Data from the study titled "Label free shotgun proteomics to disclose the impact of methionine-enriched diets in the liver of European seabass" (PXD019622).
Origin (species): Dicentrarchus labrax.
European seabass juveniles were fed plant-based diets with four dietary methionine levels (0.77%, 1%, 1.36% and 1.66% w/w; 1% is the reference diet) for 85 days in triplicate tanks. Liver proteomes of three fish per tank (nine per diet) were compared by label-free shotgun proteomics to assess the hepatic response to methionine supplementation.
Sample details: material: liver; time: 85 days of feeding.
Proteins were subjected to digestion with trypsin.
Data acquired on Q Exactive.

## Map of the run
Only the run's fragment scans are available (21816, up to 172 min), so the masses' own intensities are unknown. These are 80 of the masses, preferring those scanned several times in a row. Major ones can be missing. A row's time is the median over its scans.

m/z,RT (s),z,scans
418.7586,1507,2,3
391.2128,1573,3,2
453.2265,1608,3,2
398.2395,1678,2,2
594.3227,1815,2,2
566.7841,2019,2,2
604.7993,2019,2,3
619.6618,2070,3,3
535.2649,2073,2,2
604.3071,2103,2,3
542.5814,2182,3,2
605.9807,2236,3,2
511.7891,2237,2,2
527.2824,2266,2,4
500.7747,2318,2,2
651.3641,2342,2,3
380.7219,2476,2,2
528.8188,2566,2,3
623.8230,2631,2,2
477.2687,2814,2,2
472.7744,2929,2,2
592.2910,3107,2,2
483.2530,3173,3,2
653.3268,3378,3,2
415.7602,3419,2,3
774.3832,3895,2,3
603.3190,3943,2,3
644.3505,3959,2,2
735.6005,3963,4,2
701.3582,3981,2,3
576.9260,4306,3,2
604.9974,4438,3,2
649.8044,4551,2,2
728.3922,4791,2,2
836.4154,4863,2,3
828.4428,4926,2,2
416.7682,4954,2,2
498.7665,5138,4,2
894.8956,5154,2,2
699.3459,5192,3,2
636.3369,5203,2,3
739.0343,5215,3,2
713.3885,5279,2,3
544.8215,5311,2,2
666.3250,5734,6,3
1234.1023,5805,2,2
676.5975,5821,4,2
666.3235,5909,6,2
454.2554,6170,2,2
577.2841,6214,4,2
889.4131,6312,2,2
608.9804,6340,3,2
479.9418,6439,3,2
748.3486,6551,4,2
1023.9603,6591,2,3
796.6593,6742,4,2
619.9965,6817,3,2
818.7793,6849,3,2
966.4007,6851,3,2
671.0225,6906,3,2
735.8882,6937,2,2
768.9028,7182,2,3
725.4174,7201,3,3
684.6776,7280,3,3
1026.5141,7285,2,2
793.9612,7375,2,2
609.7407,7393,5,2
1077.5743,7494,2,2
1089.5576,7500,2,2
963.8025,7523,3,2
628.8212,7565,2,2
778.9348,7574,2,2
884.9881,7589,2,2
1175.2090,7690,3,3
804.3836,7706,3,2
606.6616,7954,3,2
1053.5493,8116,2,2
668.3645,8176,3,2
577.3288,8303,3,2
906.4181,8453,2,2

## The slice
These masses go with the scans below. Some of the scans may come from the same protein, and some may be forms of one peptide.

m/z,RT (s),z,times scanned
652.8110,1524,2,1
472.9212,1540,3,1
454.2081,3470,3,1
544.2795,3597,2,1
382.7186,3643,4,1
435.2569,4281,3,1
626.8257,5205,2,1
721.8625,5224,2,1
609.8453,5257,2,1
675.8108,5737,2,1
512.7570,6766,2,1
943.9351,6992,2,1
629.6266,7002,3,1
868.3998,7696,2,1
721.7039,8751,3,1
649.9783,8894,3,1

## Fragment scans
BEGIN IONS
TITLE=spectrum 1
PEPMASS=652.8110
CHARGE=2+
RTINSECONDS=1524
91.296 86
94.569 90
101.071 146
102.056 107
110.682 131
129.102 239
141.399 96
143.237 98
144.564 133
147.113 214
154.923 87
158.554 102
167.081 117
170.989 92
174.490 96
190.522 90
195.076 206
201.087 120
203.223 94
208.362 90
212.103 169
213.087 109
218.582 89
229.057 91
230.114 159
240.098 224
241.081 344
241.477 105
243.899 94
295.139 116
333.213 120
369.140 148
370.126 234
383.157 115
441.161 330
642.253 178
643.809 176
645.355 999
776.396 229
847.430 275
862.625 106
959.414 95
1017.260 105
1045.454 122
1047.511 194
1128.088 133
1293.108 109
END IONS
Matched peaks: 147.113 = y1 | 333.213 = y3 | 645.355 = y6 | 776.396 = y7 | 847.430 = y8 | 1047.511 = y10 | 129.102 = y1-H2O | 240.098 = b2-H2O | 241.081 = b2-NH3 | 369.140 = b3-H2O | 370.126 = b3-NH3 | 441.161 = b4-NH3 | 642.253 = b6-H2O | 101.071 = a1 | 230.114 = a2 | 643.809 = prec-H2O++ | 201.087 = int(EA) | 102.056 = immonium E
Rank 1: QEEAAMPSQSVK, probability 99%
From: EH domain-containing protein 1 (ehd1a, A0A8C4GNZ1)

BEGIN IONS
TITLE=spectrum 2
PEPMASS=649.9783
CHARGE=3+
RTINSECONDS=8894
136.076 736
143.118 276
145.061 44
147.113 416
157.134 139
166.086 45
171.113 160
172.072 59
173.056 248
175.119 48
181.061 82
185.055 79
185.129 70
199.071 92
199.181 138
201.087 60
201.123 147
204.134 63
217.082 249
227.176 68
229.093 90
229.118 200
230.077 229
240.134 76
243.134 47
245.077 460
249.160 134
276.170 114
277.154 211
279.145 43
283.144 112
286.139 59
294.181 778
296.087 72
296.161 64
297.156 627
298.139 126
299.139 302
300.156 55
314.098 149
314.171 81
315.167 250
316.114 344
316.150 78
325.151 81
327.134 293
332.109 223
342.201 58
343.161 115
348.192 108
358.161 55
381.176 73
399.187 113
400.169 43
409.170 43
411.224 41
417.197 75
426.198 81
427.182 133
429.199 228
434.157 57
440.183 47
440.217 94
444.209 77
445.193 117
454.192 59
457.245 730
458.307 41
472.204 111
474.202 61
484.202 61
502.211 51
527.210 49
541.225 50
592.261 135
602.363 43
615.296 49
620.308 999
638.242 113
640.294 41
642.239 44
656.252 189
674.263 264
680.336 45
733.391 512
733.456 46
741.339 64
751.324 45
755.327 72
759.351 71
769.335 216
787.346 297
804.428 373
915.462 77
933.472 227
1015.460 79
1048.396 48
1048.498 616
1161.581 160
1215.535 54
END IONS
Matched peaks: 147.113 = y1 | 294.181 = y2 | 457.245 = y3 | 620.308 = y4 | 733.391 = y5 | 804.428 = y6 | 933.472 = y7 | 1048.498 = y8 | 1161.581 = y9 | 173.056 = b2 | 230.077 = b3 | 343.161 = b4 | 472.204 = b5 | 674.263 = b7 | 787.346 = b8 | 1015.460 = b10 | 1215.535 = b12 | 276.170 = y2-H2O | 277.154 = y2-NH3 | 440.217 = y3-NH3 | 915.462 = y7-H2O | 325.151 = b4-H2O | 454.192 = b5-H2O | 541.225 = b6-H2O | 656.252 = b7-H2O | 769.335 = b8-H2O | 145.061 = a2 | 315.167 = a4 | 444.209 = a5 | 759.351 = a8 | 143.118 = int(GI-CO) | 157.134 = int(AI-CO) | 171.113 = int(GI) | 185.129 = int(AI) | 199.071 = int(ES-H2O) | 199.181 = int(II-CO) | 201.087 = int(EA) | 201.123 = int(DI-CO) | 217.082 = int(ES) | 227.176 = int(II) | 229.118 = int(DI) | 243.134 = int(IE) | 245.077 = int(DE) | 286.139 = int(DGI) | 296.161 = int(EAI-H2O) | 298.139 = int(SDI-H2O) | 299.139 = int(YY-CO) | 300.156 = int(GIE) | 314.098 = int(ESD-H2O) | 314.171 = int(EAI) | 316.114 = int(DEA) | 316.150 = int(SDI) | 327.134 = int(YY) | 332.109 = int(ESD) | 342.201 = int(DII) | 348.192 = int(AIY) | 358.161 = int(IDE) | 429.199 = int(IDEA) | 445.193 = int(IESD) | 474.202 = int(YYF) | 136.076 = immonium Y
Rank 1: GDGIESDIIDEAIYYFK, probability 99%
From: Actin-related protein 2/3 complex subunit 3 (A0A8C4ELB3)

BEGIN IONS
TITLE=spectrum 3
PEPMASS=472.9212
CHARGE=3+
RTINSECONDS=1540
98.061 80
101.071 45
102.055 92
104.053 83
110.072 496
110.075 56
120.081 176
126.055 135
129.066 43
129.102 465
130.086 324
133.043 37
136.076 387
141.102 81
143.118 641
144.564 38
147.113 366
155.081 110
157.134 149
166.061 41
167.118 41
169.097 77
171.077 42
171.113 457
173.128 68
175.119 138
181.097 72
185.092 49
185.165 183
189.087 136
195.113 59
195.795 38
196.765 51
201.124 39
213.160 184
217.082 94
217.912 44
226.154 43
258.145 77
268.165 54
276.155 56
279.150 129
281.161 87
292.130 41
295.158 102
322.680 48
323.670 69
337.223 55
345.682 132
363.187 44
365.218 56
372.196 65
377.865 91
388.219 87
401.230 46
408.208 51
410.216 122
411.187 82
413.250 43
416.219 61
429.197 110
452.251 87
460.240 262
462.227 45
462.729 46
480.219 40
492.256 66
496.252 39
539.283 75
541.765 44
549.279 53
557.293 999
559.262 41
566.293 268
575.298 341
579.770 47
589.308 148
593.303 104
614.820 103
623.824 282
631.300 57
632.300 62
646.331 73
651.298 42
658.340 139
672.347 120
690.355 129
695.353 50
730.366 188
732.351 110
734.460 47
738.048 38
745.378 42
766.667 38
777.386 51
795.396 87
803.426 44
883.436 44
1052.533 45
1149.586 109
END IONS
Matched peaks: 147.113 = y1 | 276.155 = y2 | 363.187 = y3 | 460.240 = y4 | 557.293 = y5 | 279.150 = y5++ | 658.340 = y6 | 795.396 = y7 | 1052.533 = y10 | 1149.586 = y11 | 575.298 = y11++ | 623.824 = y12++ | 416.219 = y12+++ | 171.113 = b2 | 268.165 = b3 | 365.218 = b4 | 129.102 = y1-H2O | 130.086 = y1-NH3 | 258.145 = y2-H2O | 539.283 = y5-H2O | 777.386 = y7-H2O | 566.293 = y11-H2O++ | 614.820 = y12-H2O++ | 143.118 = a2 | 337.223 = a4 | 141.102 = int(AP-CO) | 155.081 = int(PG) | 167.118 = int(PP-CO) | 169.097 = int(AP) | 173.128 = int(LS-CO) | 185.092 = int(PS) | 189.087 = int(SE-CO) | 195.113 = int(PP) | 201.124 = int(LS) | 217.082 = int(SE) | 411.187 = int(PPSE) | 452.251 = int(PPGLS) | 492.256 = int(PGLSH) | 589.308 = int(PPGLSH) | 593.303 = int(PGLSHT) | 102.055 = immonium E | 110.072 = immonium H
Rank 1: VAPPGLSHTPPSEK, probability 99%
From: Sodium/potassium-transporting ATPase subunit beta (A0A8P4KIY0)

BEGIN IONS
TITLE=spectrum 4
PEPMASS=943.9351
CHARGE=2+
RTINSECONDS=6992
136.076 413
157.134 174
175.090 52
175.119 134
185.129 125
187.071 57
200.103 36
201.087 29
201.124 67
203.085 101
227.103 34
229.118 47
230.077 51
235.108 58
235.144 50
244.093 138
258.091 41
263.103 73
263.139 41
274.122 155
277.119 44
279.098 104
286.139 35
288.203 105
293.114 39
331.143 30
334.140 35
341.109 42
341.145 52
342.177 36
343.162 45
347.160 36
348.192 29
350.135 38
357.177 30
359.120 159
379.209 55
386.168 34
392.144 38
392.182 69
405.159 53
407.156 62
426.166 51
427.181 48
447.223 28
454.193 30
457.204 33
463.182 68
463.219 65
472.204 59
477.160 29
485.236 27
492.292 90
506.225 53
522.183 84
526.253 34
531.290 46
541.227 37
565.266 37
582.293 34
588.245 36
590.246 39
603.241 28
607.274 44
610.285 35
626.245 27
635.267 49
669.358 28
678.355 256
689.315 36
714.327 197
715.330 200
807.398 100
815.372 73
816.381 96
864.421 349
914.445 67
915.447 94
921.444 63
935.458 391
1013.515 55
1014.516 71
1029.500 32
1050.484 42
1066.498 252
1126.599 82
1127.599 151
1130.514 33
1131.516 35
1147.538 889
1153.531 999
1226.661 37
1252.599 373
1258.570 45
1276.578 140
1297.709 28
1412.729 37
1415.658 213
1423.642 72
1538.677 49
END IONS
Matched peaks: 175.119 = y1 | 288.203 = y2 | 531.290 = y4 | 678.355 = y5 | 807.398 = y6 | 864.421 = y7 | 935.458 = y8 | 1066.498 = y9 | 1153.531 = y10 | 1252.599 = y11 | 1415.658 = y12 | 229.118 = b2 | 286.139 = b3 | 343.162 = b4 | 472.204 = b5 | 635.267 = b6 | 454.193 = b5-H2O | 201.124 = a2 | 607.274 = a6 | 175.090 = int(MA-CO) | 187.071 = int(GE) | 203.085 = int(MA) | 230.077 = int(DGG) | 235.144 = int(YV-CO) | 244.093 = int(NE) | 263.139 = int(YV) | 277.119 = int(EF) | 293.114 = int(EY) | 334.140 = int(GEF) | 350.135 = int(GEY) | 357.177 = int(NEL) | 359.120 = int(DGGE) | 392.182 = int(EYV) | 407.156 = int(GGEY) | 136.076 = immonium Y
Rank 1: LDGGEYVSMAGEFNELR, probability 99%
From: 2,4-dienoyl-CoA reductase [(3E)-enoyl-CoA-producing], mitochondrial (decr1, A0A8P4KTI0)

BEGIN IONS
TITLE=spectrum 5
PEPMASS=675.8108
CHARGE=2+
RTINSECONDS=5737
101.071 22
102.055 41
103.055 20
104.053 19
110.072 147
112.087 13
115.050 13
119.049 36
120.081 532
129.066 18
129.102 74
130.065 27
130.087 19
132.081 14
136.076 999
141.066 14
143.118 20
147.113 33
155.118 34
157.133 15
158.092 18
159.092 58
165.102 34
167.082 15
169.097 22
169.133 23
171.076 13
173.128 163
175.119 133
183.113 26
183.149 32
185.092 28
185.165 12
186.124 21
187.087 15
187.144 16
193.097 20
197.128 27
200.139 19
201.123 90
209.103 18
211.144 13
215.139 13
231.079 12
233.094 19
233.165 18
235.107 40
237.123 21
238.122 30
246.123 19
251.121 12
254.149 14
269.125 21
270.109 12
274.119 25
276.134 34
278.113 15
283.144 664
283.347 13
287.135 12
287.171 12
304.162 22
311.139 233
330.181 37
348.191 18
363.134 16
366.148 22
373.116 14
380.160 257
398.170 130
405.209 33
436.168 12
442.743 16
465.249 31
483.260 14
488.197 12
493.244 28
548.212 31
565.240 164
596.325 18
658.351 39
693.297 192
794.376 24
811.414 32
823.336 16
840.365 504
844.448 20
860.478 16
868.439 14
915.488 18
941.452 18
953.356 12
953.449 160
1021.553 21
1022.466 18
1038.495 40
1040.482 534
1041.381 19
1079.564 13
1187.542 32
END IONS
Matched peaks: 175.119 = y1 | 304.162 = y2 | 405.209 = y3 | 565.240 = y4 | 693.297 = y5 | 840.365 = y6 | 953.449 = y7 | 1040.482 = y8 | 1187.542 = y9 | 311.139 = b2 | 398.170 = b3 | 158.092 = y1-NH3 | 287.135 = y2-NH3 | 548.212 = y4-NH3 | 823.336 = y6-NH3 | 1022.466 = y8-H2O | 380.160 = b3-H2O | 493.244 = b4-H2O | 283.144 = a2 | 173.128 = int(SI-CO) | 183.113 = int(SI-H2O) | 201.123 = int(SI) | 235.107 = int(FS) | 276.134 = int(FQ) | 330.181 = int(FSI-H2O) | 348.191 = int(FSI) | 436.168 = int(FQC(cam)) | 101.071 = immonium Q | 102.055 = immonium E | 112.087 = immonium R-NH3 | 120.081 = immonium F | 136.076 = immonium Y
Rank 1: YFSIFQC(cam)TER, probability 99%
From: Sushi domain-containing protein (A0A8C4NRY6)

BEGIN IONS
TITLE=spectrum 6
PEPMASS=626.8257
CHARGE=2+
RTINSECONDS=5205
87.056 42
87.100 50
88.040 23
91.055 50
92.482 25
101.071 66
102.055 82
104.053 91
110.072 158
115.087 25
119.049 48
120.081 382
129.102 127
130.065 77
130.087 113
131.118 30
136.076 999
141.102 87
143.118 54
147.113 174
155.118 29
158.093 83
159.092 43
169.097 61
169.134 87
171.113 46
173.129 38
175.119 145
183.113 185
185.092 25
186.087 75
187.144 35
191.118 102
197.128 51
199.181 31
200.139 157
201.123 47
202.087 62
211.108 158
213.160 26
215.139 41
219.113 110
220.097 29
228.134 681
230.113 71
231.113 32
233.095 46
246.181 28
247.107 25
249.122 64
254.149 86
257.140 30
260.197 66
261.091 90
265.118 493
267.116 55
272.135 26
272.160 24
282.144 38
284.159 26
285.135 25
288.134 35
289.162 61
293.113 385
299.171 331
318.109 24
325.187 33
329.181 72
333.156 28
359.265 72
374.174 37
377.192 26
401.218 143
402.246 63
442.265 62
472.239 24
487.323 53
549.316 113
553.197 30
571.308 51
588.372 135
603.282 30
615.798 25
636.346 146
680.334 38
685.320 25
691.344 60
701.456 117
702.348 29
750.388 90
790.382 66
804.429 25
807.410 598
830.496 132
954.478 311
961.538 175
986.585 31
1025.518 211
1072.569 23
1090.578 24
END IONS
Matched peaks: 175.119 = y1 | 289.162 = y2 | 402.246 = y3 | 549.316 = y4 | 636.346 = y5 | 750.388 = y6 | 807.410 = y7 | 954.478 = y8 | 1025.518 = y9 | 228.134 = b2 | 299.171 = b3 | 158.093 = y1-NH3 | 272.135 = y2-NH3 | 790.382 = y7-NH3 | 211.108 = b2-NH3 | 282.144 = b3-NH3 | 200.139 = a2 | 333.156 = int(NAF) | 87.056 = immonium N | 120.081 = immonium F
Rank 1: LNAFGNSFLNR, probability 99%
From: a variant or close relative of EH domain-containing protein 1 (ehd1a, A0A8C4GNZ1)

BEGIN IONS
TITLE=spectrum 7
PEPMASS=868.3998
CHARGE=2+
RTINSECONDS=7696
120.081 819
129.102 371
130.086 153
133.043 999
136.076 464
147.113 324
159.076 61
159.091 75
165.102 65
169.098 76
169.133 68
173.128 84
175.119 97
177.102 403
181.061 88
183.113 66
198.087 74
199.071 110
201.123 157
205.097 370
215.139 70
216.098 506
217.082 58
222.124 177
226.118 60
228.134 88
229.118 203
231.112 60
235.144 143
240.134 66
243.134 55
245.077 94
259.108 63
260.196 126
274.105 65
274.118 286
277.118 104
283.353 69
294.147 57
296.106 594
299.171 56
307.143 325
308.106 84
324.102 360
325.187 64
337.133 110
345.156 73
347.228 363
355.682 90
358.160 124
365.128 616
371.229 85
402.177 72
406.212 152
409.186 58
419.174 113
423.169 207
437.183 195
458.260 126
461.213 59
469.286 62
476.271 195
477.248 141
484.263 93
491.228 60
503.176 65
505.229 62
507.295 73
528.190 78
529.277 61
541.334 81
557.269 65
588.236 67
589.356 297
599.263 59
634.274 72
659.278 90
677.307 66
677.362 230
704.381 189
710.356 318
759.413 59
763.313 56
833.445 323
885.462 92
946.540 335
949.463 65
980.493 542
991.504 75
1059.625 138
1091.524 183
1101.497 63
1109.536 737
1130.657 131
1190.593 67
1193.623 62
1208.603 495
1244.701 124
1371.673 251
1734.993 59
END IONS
Matched peaks: 147.113 = y1 | 260.196 = y2 | 347.228 = y3 | 476.271 = y4 | 589.356 = y5 | 704.381 = y6 | 980.493 = y8 | 1109.536 = y9 | 1208.603 = y10 | 1371.673 = y11 | 205.097 = b2 | 365.128 = b3 | 528.190 = b4 | 129.102 = y1-H2O | 130.086 = y1-NH3 | 458.260 = y4-H2O | 1091.524 = y9-H2O | 1190.593 = y10-H2O | 177.102 = a2 | 337.133 = a3 | 358.160 = int(EDL) | 423.169 = int(C(cam)YV) | 505.229 = int(VEFE) | 120.081 = immonium F | 133.043 = immonium C(cam) | 136.076 = immonium Y
Rank 1: GFC(cam)YVEFEDLESLK, probability 99%
From: Eukaryotic translation initiation factor 4H (eif4h, A0A8P4KRR1)
Probably mixed in: SQFGANAILGVSLAVC(cam)K (2+), giving 216.098 = b2 | 307.143 = y2 | 406.212 = y3 | 477.248 = y4 | 491.228 = b5 | 677.362 = y6 | 946.540 = y9 | 1059.625 = y10 | 1130.657 = y11 | 1244.701 = y12

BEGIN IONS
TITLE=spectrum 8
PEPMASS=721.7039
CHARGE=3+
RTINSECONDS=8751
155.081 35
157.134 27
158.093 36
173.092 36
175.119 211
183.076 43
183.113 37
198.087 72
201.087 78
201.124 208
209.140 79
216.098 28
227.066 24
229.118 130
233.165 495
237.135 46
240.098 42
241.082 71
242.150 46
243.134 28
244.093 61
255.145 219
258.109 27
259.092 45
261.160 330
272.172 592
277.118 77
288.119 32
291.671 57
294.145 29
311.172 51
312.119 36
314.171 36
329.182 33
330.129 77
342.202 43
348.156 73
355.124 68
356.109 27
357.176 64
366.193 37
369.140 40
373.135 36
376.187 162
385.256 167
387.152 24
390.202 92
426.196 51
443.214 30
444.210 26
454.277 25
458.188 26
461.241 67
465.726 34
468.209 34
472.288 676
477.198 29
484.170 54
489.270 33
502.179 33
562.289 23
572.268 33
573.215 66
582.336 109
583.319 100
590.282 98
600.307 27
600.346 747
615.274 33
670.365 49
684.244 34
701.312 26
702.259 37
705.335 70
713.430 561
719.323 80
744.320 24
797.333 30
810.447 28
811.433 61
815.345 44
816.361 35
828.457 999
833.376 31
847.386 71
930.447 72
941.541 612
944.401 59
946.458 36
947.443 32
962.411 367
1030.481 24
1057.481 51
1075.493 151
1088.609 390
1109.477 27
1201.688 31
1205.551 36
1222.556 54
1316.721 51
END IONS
Matched peaks: 175.119 = y1 | 272.172 = y2 | 385.256 = y3 | 472.288 = y4 | 600.346 = y5 | 713.430 = y6 | 828.457 = y7 | 941.541 = y8 | 1088.609 = y9 | 1201.688 = y10 | 1316.721 = y11 | 261.160 = b2 | 390.202 = b3 | 461.241 = b4 | 590.282 = b5 | 719.323 = b6 | 847.386 = b7 | 962.411 = b8 | 1075.493 = b9 | 1222.556 = b10 | 158.093 = y1-NH3 | 255.145 = y2-NH3 | 454.277 = y4-H2O | 582.336 = y5-H2O | 583.319 = y5-NH3 | 291.671 = y5-H2O++ | 810.447 = y7-H2O | 811.433 = y7-NH3 | 572.268 = b5-H2O | 701.312 = b6-H2O | 944.401 = b8-H2O | 1057.481 = b9-H2O | 233.165 = a2 | 562.289 = a5 | 173.092 = int(EA-CO) | 183.076 = int(EA-H2O) | 183.113 = int(SL-H2O) | 198.087 = int(QS-H2O) | 201.087 = int(EA) | 201.124 = int(SL) | 216.098 = int(QS) | 229.118 = int(DL) | 240.098 = int(EQ-H2O) | 241.082 = int(EE-H2O) | 242.150 = int(IQ) | 244.093 = int(QD) | 258.109 = int(EQ) | 259.092 = int(EE) | 277.118 = int(FE) | 311.172 = int(IQS-H2O) | 312.119 = int(EAE-H2O) | 329.182 = int(IQS) | 330.129 = int(EAE) | 342.202 = int(LDI) | 348.156 = int(FEA) | 355.124 = int(EQD-H2O) | 357.176 = int(QDL) | 369.140 = int(EEQ-H2O) | 373.135 = int(EQD) | 376.187 = int(DLF) | 387.152 = int(EEQ) | 444.210 = int(DIQS) | 458.188 = int(AEEQ) | 477.198 = int(FEAE) | 489.270 = int(DLFL) | 502.179 = int(EEQD)
Rank 1: LFEAEEQDLFLDIQSLPR, probability 99%
From: EH domain-containing protein 1 (ehd1a, A0A8C4GNZ1)

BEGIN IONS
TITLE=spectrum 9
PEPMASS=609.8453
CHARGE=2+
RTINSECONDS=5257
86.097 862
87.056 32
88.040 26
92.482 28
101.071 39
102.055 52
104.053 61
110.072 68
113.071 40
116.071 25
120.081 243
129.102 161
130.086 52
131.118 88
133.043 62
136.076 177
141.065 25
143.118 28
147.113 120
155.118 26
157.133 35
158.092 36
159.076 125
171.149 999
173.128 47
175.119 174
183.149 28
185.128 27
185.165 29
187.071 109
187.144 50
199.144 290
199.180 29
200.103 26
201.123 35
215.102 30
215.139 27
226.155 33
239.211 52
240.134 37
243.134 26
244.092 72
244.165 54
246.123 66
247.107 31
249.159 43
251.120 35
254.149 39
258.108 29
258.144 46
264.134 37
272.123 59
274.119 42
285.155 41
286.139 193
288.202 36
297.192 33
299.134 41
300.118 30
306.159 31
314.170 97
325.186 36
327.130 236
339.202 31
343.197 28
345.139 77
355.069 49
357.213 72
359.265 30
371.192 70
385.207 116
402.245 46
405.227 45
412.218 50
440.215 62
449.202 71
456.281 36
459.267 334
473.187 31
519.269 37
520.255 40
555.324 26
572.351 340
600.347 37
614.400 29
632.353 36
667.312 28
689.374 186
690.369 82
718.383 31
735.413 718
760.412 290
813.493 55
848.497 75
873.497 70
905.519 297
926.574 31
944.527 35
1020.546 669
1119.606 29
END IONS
Matched peaks: 175.119 = y1 | 288.202 = y2 | 402.245 = y3 | 459.267 = y4 | 572.351 = y5 | 735.413 = y6 | 848.497 = y7 | 905.519 = y8 | 1020.546 = y9 | 1119.606 = y10 | 199.144 = b2 | 314.170 = b3 | 371.192 = b4 | 158.092 = y1-NH3 | 555.324 = y5-NH3 | 718.383 = y6-NH3 | 171.149 = a2 | 343.197 = a4 | 215.102 = int(VD) | 272.123 = int(VDG) | 285.155 = int(LGN) | 286.139 = int(DGL) | 385.207 = int(VDGL) | 449.202 = int(DGLY) | 86.097 = immonium L/I | 87.056 = immonium N | 88.040 = immonium D | 136.076 = immonium Y
Rank 1: VVDGLYLGNIR, probability 99%
From: Dual specificity phosphatase 22a (dusp22a, A0A8P4K764)

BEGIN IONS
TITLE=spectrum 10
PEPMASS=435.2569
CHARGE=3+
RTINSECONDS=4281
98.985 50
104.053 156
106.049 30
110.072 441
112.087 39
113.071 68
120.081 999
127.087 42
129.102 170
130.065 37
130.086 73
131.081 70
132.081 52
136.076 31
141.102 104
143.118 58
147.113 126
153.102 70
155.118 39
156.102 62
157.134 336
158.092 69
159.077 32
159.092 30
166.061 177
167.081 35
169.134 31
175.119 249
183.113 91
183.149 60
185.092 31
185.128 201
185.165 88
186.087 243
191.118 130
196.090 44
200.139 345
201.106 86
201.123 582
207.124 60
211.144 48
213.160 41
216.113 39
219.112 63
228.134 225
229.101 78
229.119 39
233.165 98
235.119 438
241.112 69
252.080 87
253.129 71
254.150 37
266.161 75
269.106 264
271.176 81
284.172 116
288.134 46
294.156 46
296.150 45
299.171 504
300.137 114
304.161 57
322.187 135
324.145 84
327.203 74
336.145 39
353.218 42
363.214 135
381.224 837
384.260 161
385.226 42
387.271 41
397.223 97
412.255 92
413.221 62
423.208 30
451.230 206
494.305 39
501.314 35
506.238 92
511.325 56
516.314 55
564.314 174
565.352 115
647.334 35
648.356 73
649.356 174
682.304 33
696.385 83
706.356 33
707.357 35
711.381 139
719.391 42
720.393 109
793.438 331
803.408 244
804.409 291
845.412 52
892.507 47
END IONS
Matched peaks: no assignments
Rank 1: no confident match

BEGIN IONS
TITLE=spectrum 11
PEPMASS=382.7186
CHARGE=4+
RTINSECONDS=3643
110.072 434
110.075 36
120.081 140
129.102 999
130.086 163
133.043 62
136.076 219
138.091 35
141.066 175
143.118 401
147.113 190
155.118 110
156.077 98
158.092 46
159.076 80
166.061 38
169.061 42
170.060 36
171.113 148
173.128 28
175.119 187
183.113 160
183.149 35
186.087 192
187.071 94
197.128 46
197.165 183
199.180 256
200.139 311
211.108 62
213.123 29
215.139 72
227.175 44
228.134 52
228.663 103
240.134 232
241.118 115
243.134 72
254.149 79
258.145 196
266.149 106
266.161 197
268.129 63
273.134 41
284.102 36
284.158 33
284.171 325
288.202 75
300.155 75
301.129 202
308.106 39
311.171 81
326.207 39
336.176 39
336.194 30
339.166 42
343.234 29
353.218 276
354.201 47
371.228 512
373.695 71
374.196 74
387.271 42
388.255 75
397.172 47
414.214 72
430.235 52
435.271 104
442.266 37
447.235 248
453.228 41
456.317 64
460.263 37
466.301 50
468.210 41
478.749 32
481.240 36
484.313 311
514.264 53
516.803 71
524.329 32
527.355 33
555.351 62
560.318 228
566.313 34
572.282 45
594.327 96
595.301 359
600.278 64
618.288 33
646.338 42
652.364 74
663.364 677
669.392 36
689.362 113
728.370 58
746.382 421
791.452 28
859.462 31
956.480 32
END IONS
Matched peaks: 147.113 = y1 | 284.171 = y2 | 447.235 = y3 | 560.318 = y4 | 689.362 = y5 | 746.382 = y6 | 373.695 = y6++ | 859.462 = y7 | 430.235 = y7++ | 258.145 = b2 | 371.228 = b3 | 484.313 = b4 | 555.351 = b5 | 669.392 = b6 | 129.102 = y1-H2O | 130.086 = y1-NH3 | 266.161 = y2-H2O | 336.176 = y5-H2O++ | 728.370 = y6-H2O | 956.480 = y8-NH3 | 478.749 = y8-NH3++ | 514.264 = y9-NH3++ | 240.134 = b2-H2O | 241.118 = b2-NH3 | 353.218 = b3-H2O | 354.201 = b3-NH3 | 466.301 = b4-H2O | 652.364 = b6-NH3 | 343.234 = a3 | 456.317 = a4 | 527.355 = a5 | 300.155 = int(LGE) | 414.214 = int(IYH) | 110.072 = immonium H | 136.076 = immonium Y
Rank 1: KELIANLGEIYHK, probability 99%
From: EH domain-containing protein 1 (ehd1a, A0A8C4GNZ1)

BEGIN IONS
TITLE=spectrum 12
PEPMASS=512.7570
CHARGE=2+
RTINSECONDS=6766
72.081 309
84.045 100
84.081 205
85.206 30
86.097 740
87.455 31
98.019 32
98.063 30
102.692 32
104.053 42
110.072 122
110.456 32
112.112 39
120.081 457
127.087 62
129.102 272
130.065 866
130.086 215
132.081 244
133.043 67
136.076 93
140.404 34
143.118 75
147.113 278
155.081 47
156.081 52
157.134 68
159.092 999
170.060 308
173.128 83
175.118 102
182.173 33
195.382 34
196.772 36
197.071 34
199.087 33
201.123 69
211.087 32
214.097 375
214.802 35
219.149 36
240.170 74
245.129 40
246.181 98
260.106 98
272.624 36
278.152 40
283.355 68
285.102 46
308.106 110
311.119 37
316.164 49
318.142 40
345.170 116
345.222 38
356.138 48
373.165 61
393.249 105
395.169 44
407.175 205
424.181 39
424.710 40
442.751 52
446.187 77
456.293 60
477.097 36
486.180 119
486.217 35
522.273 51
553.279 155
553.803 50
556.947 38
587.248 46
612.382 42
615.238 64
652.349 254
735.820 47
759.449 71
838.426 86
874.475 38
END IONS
Matched peaks: 147.113 = y1 | 246.181 = y2 | 393.249 = y3 | 553.279 = y4 | 652.349 = y5 | 838.426 = y6 | 373.165 = b2 | 129.102 = y1-H2O | 130.086 = y1-NH3 | 345.170 = a2 | 407.175 = int(VC(cam)F) | 446.187 = int(WVC(cam)) | 72.081 = immonium V | 84.081 = immonium K-NH3 | 120.081 = immonium F | 133.043 = immonium C(cam) | 159.092 = immonium W
Rank 1: WWVC(cam)FVK, probability 99%
From: Actin-related protein 2/3 complex subunit 3 (A0A8C4ELB3)

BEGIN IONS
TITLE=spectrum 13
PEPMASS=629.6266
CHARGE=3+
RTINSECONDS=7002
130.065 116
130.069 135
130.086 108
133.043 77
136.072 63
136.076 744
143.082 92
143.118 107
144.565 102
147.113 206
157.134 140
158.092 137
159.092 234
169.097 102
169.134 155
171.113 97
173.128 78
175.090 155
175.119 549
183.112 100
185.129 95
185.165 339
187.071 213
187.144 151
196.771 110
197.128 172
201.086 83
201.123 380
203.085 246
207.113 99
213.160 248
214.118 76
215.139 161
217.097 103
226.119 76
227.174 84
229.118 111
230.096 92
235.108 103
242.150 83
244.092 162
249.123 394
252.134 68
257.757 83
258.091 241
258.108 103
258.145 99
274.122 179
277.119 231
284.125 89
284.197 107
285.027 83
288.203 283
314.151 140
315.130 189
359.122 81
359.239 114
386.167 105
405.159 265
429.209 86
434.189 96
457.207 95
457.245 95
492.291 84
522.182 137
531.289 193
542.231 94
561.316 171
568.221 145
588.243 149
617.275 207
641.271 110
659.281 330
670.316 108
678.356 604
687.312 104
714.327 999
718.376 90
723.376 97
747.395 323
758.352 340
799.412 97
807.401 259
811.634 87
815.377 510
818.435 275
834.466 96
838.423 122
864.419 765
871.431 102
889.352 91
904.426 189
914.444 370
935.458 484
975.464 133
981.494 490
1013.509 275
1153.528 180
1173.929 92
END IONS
Same neutral mass as scan 4, in a different charge state and at about the same time. The peaks in common include that scan's y1, y2, y4, y5, y6, y7, y8 and y10.
Matched peaks: 175.119 = y1 | 288.203 = y2 | 531.289 = y4 | 678.356 = y5 | 807.401 = y6 | 864.419 = y7 | 935.458 = y8 | 1153.528 = y10 | 229.118 = b2 | 158.092 = y1-NH3 | 201.123 = a2 | 258.145 = a3 | 244.092 = int(GGE) | 258.108 = int(AGE) | 359.122 = int(DGGE) | 136.076 = immonium Y
Rank 1: LDGGEYVSMAGEFNELR, probability 99%
From: 2,4-dienoyl-CoA reductase [(3E)-enoyl-CoA-producing], mitochondrial (decr1, A0A8P4KTI0)

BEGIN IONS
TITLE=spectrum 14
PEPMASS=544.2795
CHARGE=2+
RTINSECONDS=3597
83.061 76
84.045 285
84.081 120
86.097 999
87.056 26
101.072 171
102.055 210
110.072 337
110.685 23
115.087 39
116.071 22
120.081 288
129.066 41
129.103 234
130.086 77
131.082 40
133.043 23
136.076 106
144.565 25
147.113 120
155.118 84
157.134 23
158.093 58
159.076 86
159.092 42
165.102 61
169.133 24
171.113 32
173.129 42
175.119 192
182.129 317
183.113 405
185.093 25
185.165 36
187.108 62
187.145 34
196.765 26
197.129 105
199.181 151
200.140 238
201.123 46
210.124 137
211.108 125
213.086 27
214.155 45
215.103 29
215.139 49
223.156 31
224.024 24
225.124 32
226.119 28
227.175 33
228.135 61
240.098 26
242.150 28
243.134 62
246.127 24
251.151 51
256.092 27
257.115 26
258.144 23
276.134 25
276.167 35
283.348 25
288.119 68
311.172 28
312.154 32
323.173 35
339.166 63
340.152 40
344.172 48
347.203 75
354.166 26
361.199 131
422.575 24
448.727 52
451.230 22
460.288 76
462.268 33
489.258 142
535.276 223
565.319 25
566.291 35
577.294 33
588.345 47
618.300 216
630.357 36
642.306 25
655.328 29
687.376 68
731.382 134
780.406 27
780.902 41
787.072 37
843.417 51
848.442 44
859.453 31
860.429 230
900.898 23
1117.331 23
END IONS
Matched peaks: 175.119 = y1 | 361.199 = y2 | 489.258 = y3 | 618.300 = y4 | 731.382 = y5 | 860.429 = y6 | 228.135 = b2 | 158.093 = y1-NH3 | 344.172 = y2-NH3 | 210.124 = b2-H2O | 211.108 = b2-NH3 | 339.166 = b3-H2O | 340.152 = b3-NH3 | 101.072 = a1 | 200.140 = a2 | 535.276 = prec-H2O++ | 84.045 = immonium E-H2O | 86.097 = immonium L/I | 102.055 = immonium E | 159.092 = immonium W
Rank 1: QVELEQWR, probability 99%
From: Cytochrome c oxidase assembly factor 3 (A0A8P4KI71)

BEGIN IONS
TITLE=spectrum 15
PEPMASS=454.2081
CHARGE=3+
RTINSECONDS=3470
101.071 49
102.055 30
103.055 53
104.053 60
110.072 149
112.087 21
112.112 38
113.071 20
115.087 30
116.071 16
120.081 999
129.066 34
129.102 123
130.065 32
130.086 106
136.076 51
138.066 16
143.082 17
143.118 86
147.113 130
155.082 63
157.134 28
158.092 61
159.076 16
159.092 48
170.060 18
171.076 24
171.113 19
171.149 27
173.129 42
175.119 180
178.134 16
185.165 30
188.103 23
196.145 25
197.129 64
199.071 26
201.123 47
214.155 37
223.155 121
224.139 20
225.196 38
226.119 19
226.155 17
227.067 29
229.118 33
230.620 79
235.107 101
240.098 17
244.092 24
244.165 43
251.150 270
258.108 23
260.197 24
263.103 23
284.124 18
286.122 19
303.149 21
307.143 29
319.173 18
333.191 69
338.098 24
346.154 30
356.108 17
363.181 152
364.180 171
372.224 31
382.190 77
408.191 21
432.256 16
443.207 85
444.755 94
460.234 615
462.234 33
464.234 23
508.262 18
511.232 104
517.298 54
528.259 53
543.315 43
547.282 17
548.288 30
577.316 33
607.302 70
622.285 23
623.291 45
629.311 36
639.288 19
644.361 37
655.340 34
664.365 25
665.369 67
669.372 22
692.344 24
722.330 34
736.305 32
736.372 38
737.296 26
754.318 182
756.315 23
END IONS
Matched peaks: 175.119 = y1 | 363.181 = y3 | 460.234 = y4 | 230.620 = y4++ | 607.302 = y5 | 722.330 = y6 | 251.150 = b2 | 382.190 = b3 | 511.232 = b4 | 639.288 = b5 | 754.318 = b6 | 158.092 = y1-NH3 | 346.154 = y3-NH3 | 443.207 = y4-NH3 | 364.180 = b3-H2O | 736.305 = b6-H2O | 737.296 = b6-NH3 | 223.155 = a2 | 155.082 = int(PG) | 235.107 = int(DF-CO) | 240.098 = int(EQ-H2O) | 244.092 = int(QD) | 258.108 = int(EQ) | 263.103 = int(DF) | 286.122 = int(PGM) | 101.071 = immonium Q | 102.055 = immonium E | 104.053 = immonium M | 110.072 = immonium H | 112.087 = immonium R-NH3 | 120.081 = immonium F
Rank 1: HLMEQDFPGMR, probability 99%
From: EH domain-containing protein 1 (ehd1a, A0A8C4GNZ1)

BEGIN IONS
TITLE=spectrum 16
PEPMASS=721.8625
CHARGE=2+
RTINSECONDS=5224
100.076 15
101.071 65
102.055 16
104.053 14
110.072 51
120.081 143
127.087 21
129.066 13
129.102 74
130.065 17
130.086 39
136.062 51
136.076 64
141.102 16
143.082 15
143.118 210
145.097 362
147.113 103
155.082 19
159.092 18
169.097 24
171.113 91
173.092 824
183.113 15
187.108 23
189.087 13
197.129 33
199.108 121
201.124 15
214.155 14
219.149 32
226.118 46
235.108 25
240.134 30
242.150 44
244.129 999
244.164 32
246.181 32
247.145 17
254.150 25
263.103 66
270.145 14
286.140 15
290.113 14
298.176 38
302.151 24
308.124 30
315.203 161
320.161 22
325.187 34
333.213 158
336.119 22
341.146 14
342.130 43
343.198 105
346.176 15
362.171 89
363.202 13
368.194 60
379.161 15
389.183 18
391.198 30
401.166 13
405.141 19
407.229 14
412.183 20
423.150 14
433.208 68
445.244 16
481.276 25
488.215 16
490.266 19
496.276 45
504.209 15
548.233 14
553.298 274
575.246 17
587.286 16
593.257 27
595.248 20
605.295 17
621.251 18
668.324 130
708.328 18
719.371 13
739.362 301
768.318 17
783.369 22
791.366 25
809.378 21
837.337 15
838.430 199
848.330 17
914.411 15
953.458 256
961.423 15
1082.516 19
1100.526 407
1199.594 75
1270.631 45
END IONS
Matched peaks: 147.113 = y1 | 246.181 = y2 | 333.213 = y3 | 496.276 = y4 | 553.298 = y5 | 668.324 = y6 | 739.362 = y7 | 838.430 = y8 | 953.458 = y9 | 1100.526 = y10 | 1199.594 = y11 | 1270.631 = y12 | 173.092 = b2 | 244.129 = b3 | 343.198 = b4 | 490.266 = b5 | 605.295 = b6 | 129.102 = y1-H2O | 130.086 = y1-NH3 | 315.203 = y3-H2O | 1082.516 = y10-H2O | 155.082 = b2-H2O | 226.118 = b3-H2O | 325.187 = b4-H2O | 587.286 = b6-H2O | 145.097 = a2 | 143.082 = int(AA) | 143.118 = int(AV-CO) | 169.097 = int(SV-H2O) | 171.113 = int(AV) | 187.108 = int(SV) | 219.149 = int(VF-CO) | 235.108 = int(FD-CO) | 242.150 = int(AAV) | 247.145 = int(VF) | 263.103 = int(FD) | 286.140 = int(DVA) | 290.113 = int(GYS-H2O) | 308.124 = int(GYS) | 336.119 = int(DGY) | 362.171 = int(VFD) | 401.166 = int(DVAD) | 423.150 = int(DGYS) | 433.208 = int(AVFD) | 120.081 = immonium F | 136.076 = immonium Y
Rank 1: TAAVFDVADGYSVK, probability 99%
From: WD repeat-containing protein 1 (WDR1, E6ZG03)

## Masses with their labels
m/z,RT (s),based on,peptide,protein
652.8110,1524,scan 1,QEEAAMPSQSVK,ehd1a
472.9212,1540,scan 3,VAPPGLSHTPPSEK,Sodium/potassium-transporting ATPase subunit beta (A0A8P4KIY0)
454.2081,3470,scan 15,HLMEQDFPGMR,ehd1a
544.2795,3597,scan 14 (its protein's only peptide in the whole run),QVELEQWR,Cytochrome c oxidase assembly factor 3 (A0A8P4KI71) (rests on one peptide)
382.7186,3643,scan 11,KELIANLGEIYHK,ehd1a
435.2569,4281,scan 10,not assigned,-
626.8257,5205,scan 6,LNAFGNSFLNR,a variant or close relative of ehd1a
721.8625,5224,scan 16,TAAVFDVADGYSVK,WDR1
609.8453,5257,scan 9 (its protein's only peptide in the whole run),VVDGLYLGNIR,dusp22a (rests on one peptide)
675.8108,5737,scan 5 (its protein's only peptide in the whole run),YFSIFQC(cam)TER,Sushi domain-containing protein (A0A8C4NRY6) (rests on one peptide)
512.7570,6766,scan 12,WWVC(cam)FVK,Actin-related protein 2/3 complex subunit 3 (A0A8C4ELB3)
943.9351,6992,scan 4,LDGGEYVSMAGEFNELR,decr1
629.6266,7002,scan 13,LDGGEYVSMAGEFNELR,decr1
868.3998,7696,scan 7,GFC(cam)YVEFEDLESLK,eif4h
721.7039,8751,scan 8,LFEAEEQDLFLDIQSLPR,ehd1a
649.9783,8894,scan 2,GDGIESDIIDEAIYYFK,Actin-related protein 2/3 complex subunit 3 (A0A8C4ELB3)

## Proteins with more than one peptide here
- Scans 1, 6, 8, 11 and 15: 5 peptides of EH domain-containing protein 1 (ehd1a, A0A8C4GNZ1) or of its close relatives.
- Scans 2 and 12: 2 peptides of Actin-related protein 2/3 complex subunit 3 (A0A8C4ELB3). These scans cover residues 34-50 and 159-165 of its 175 residues.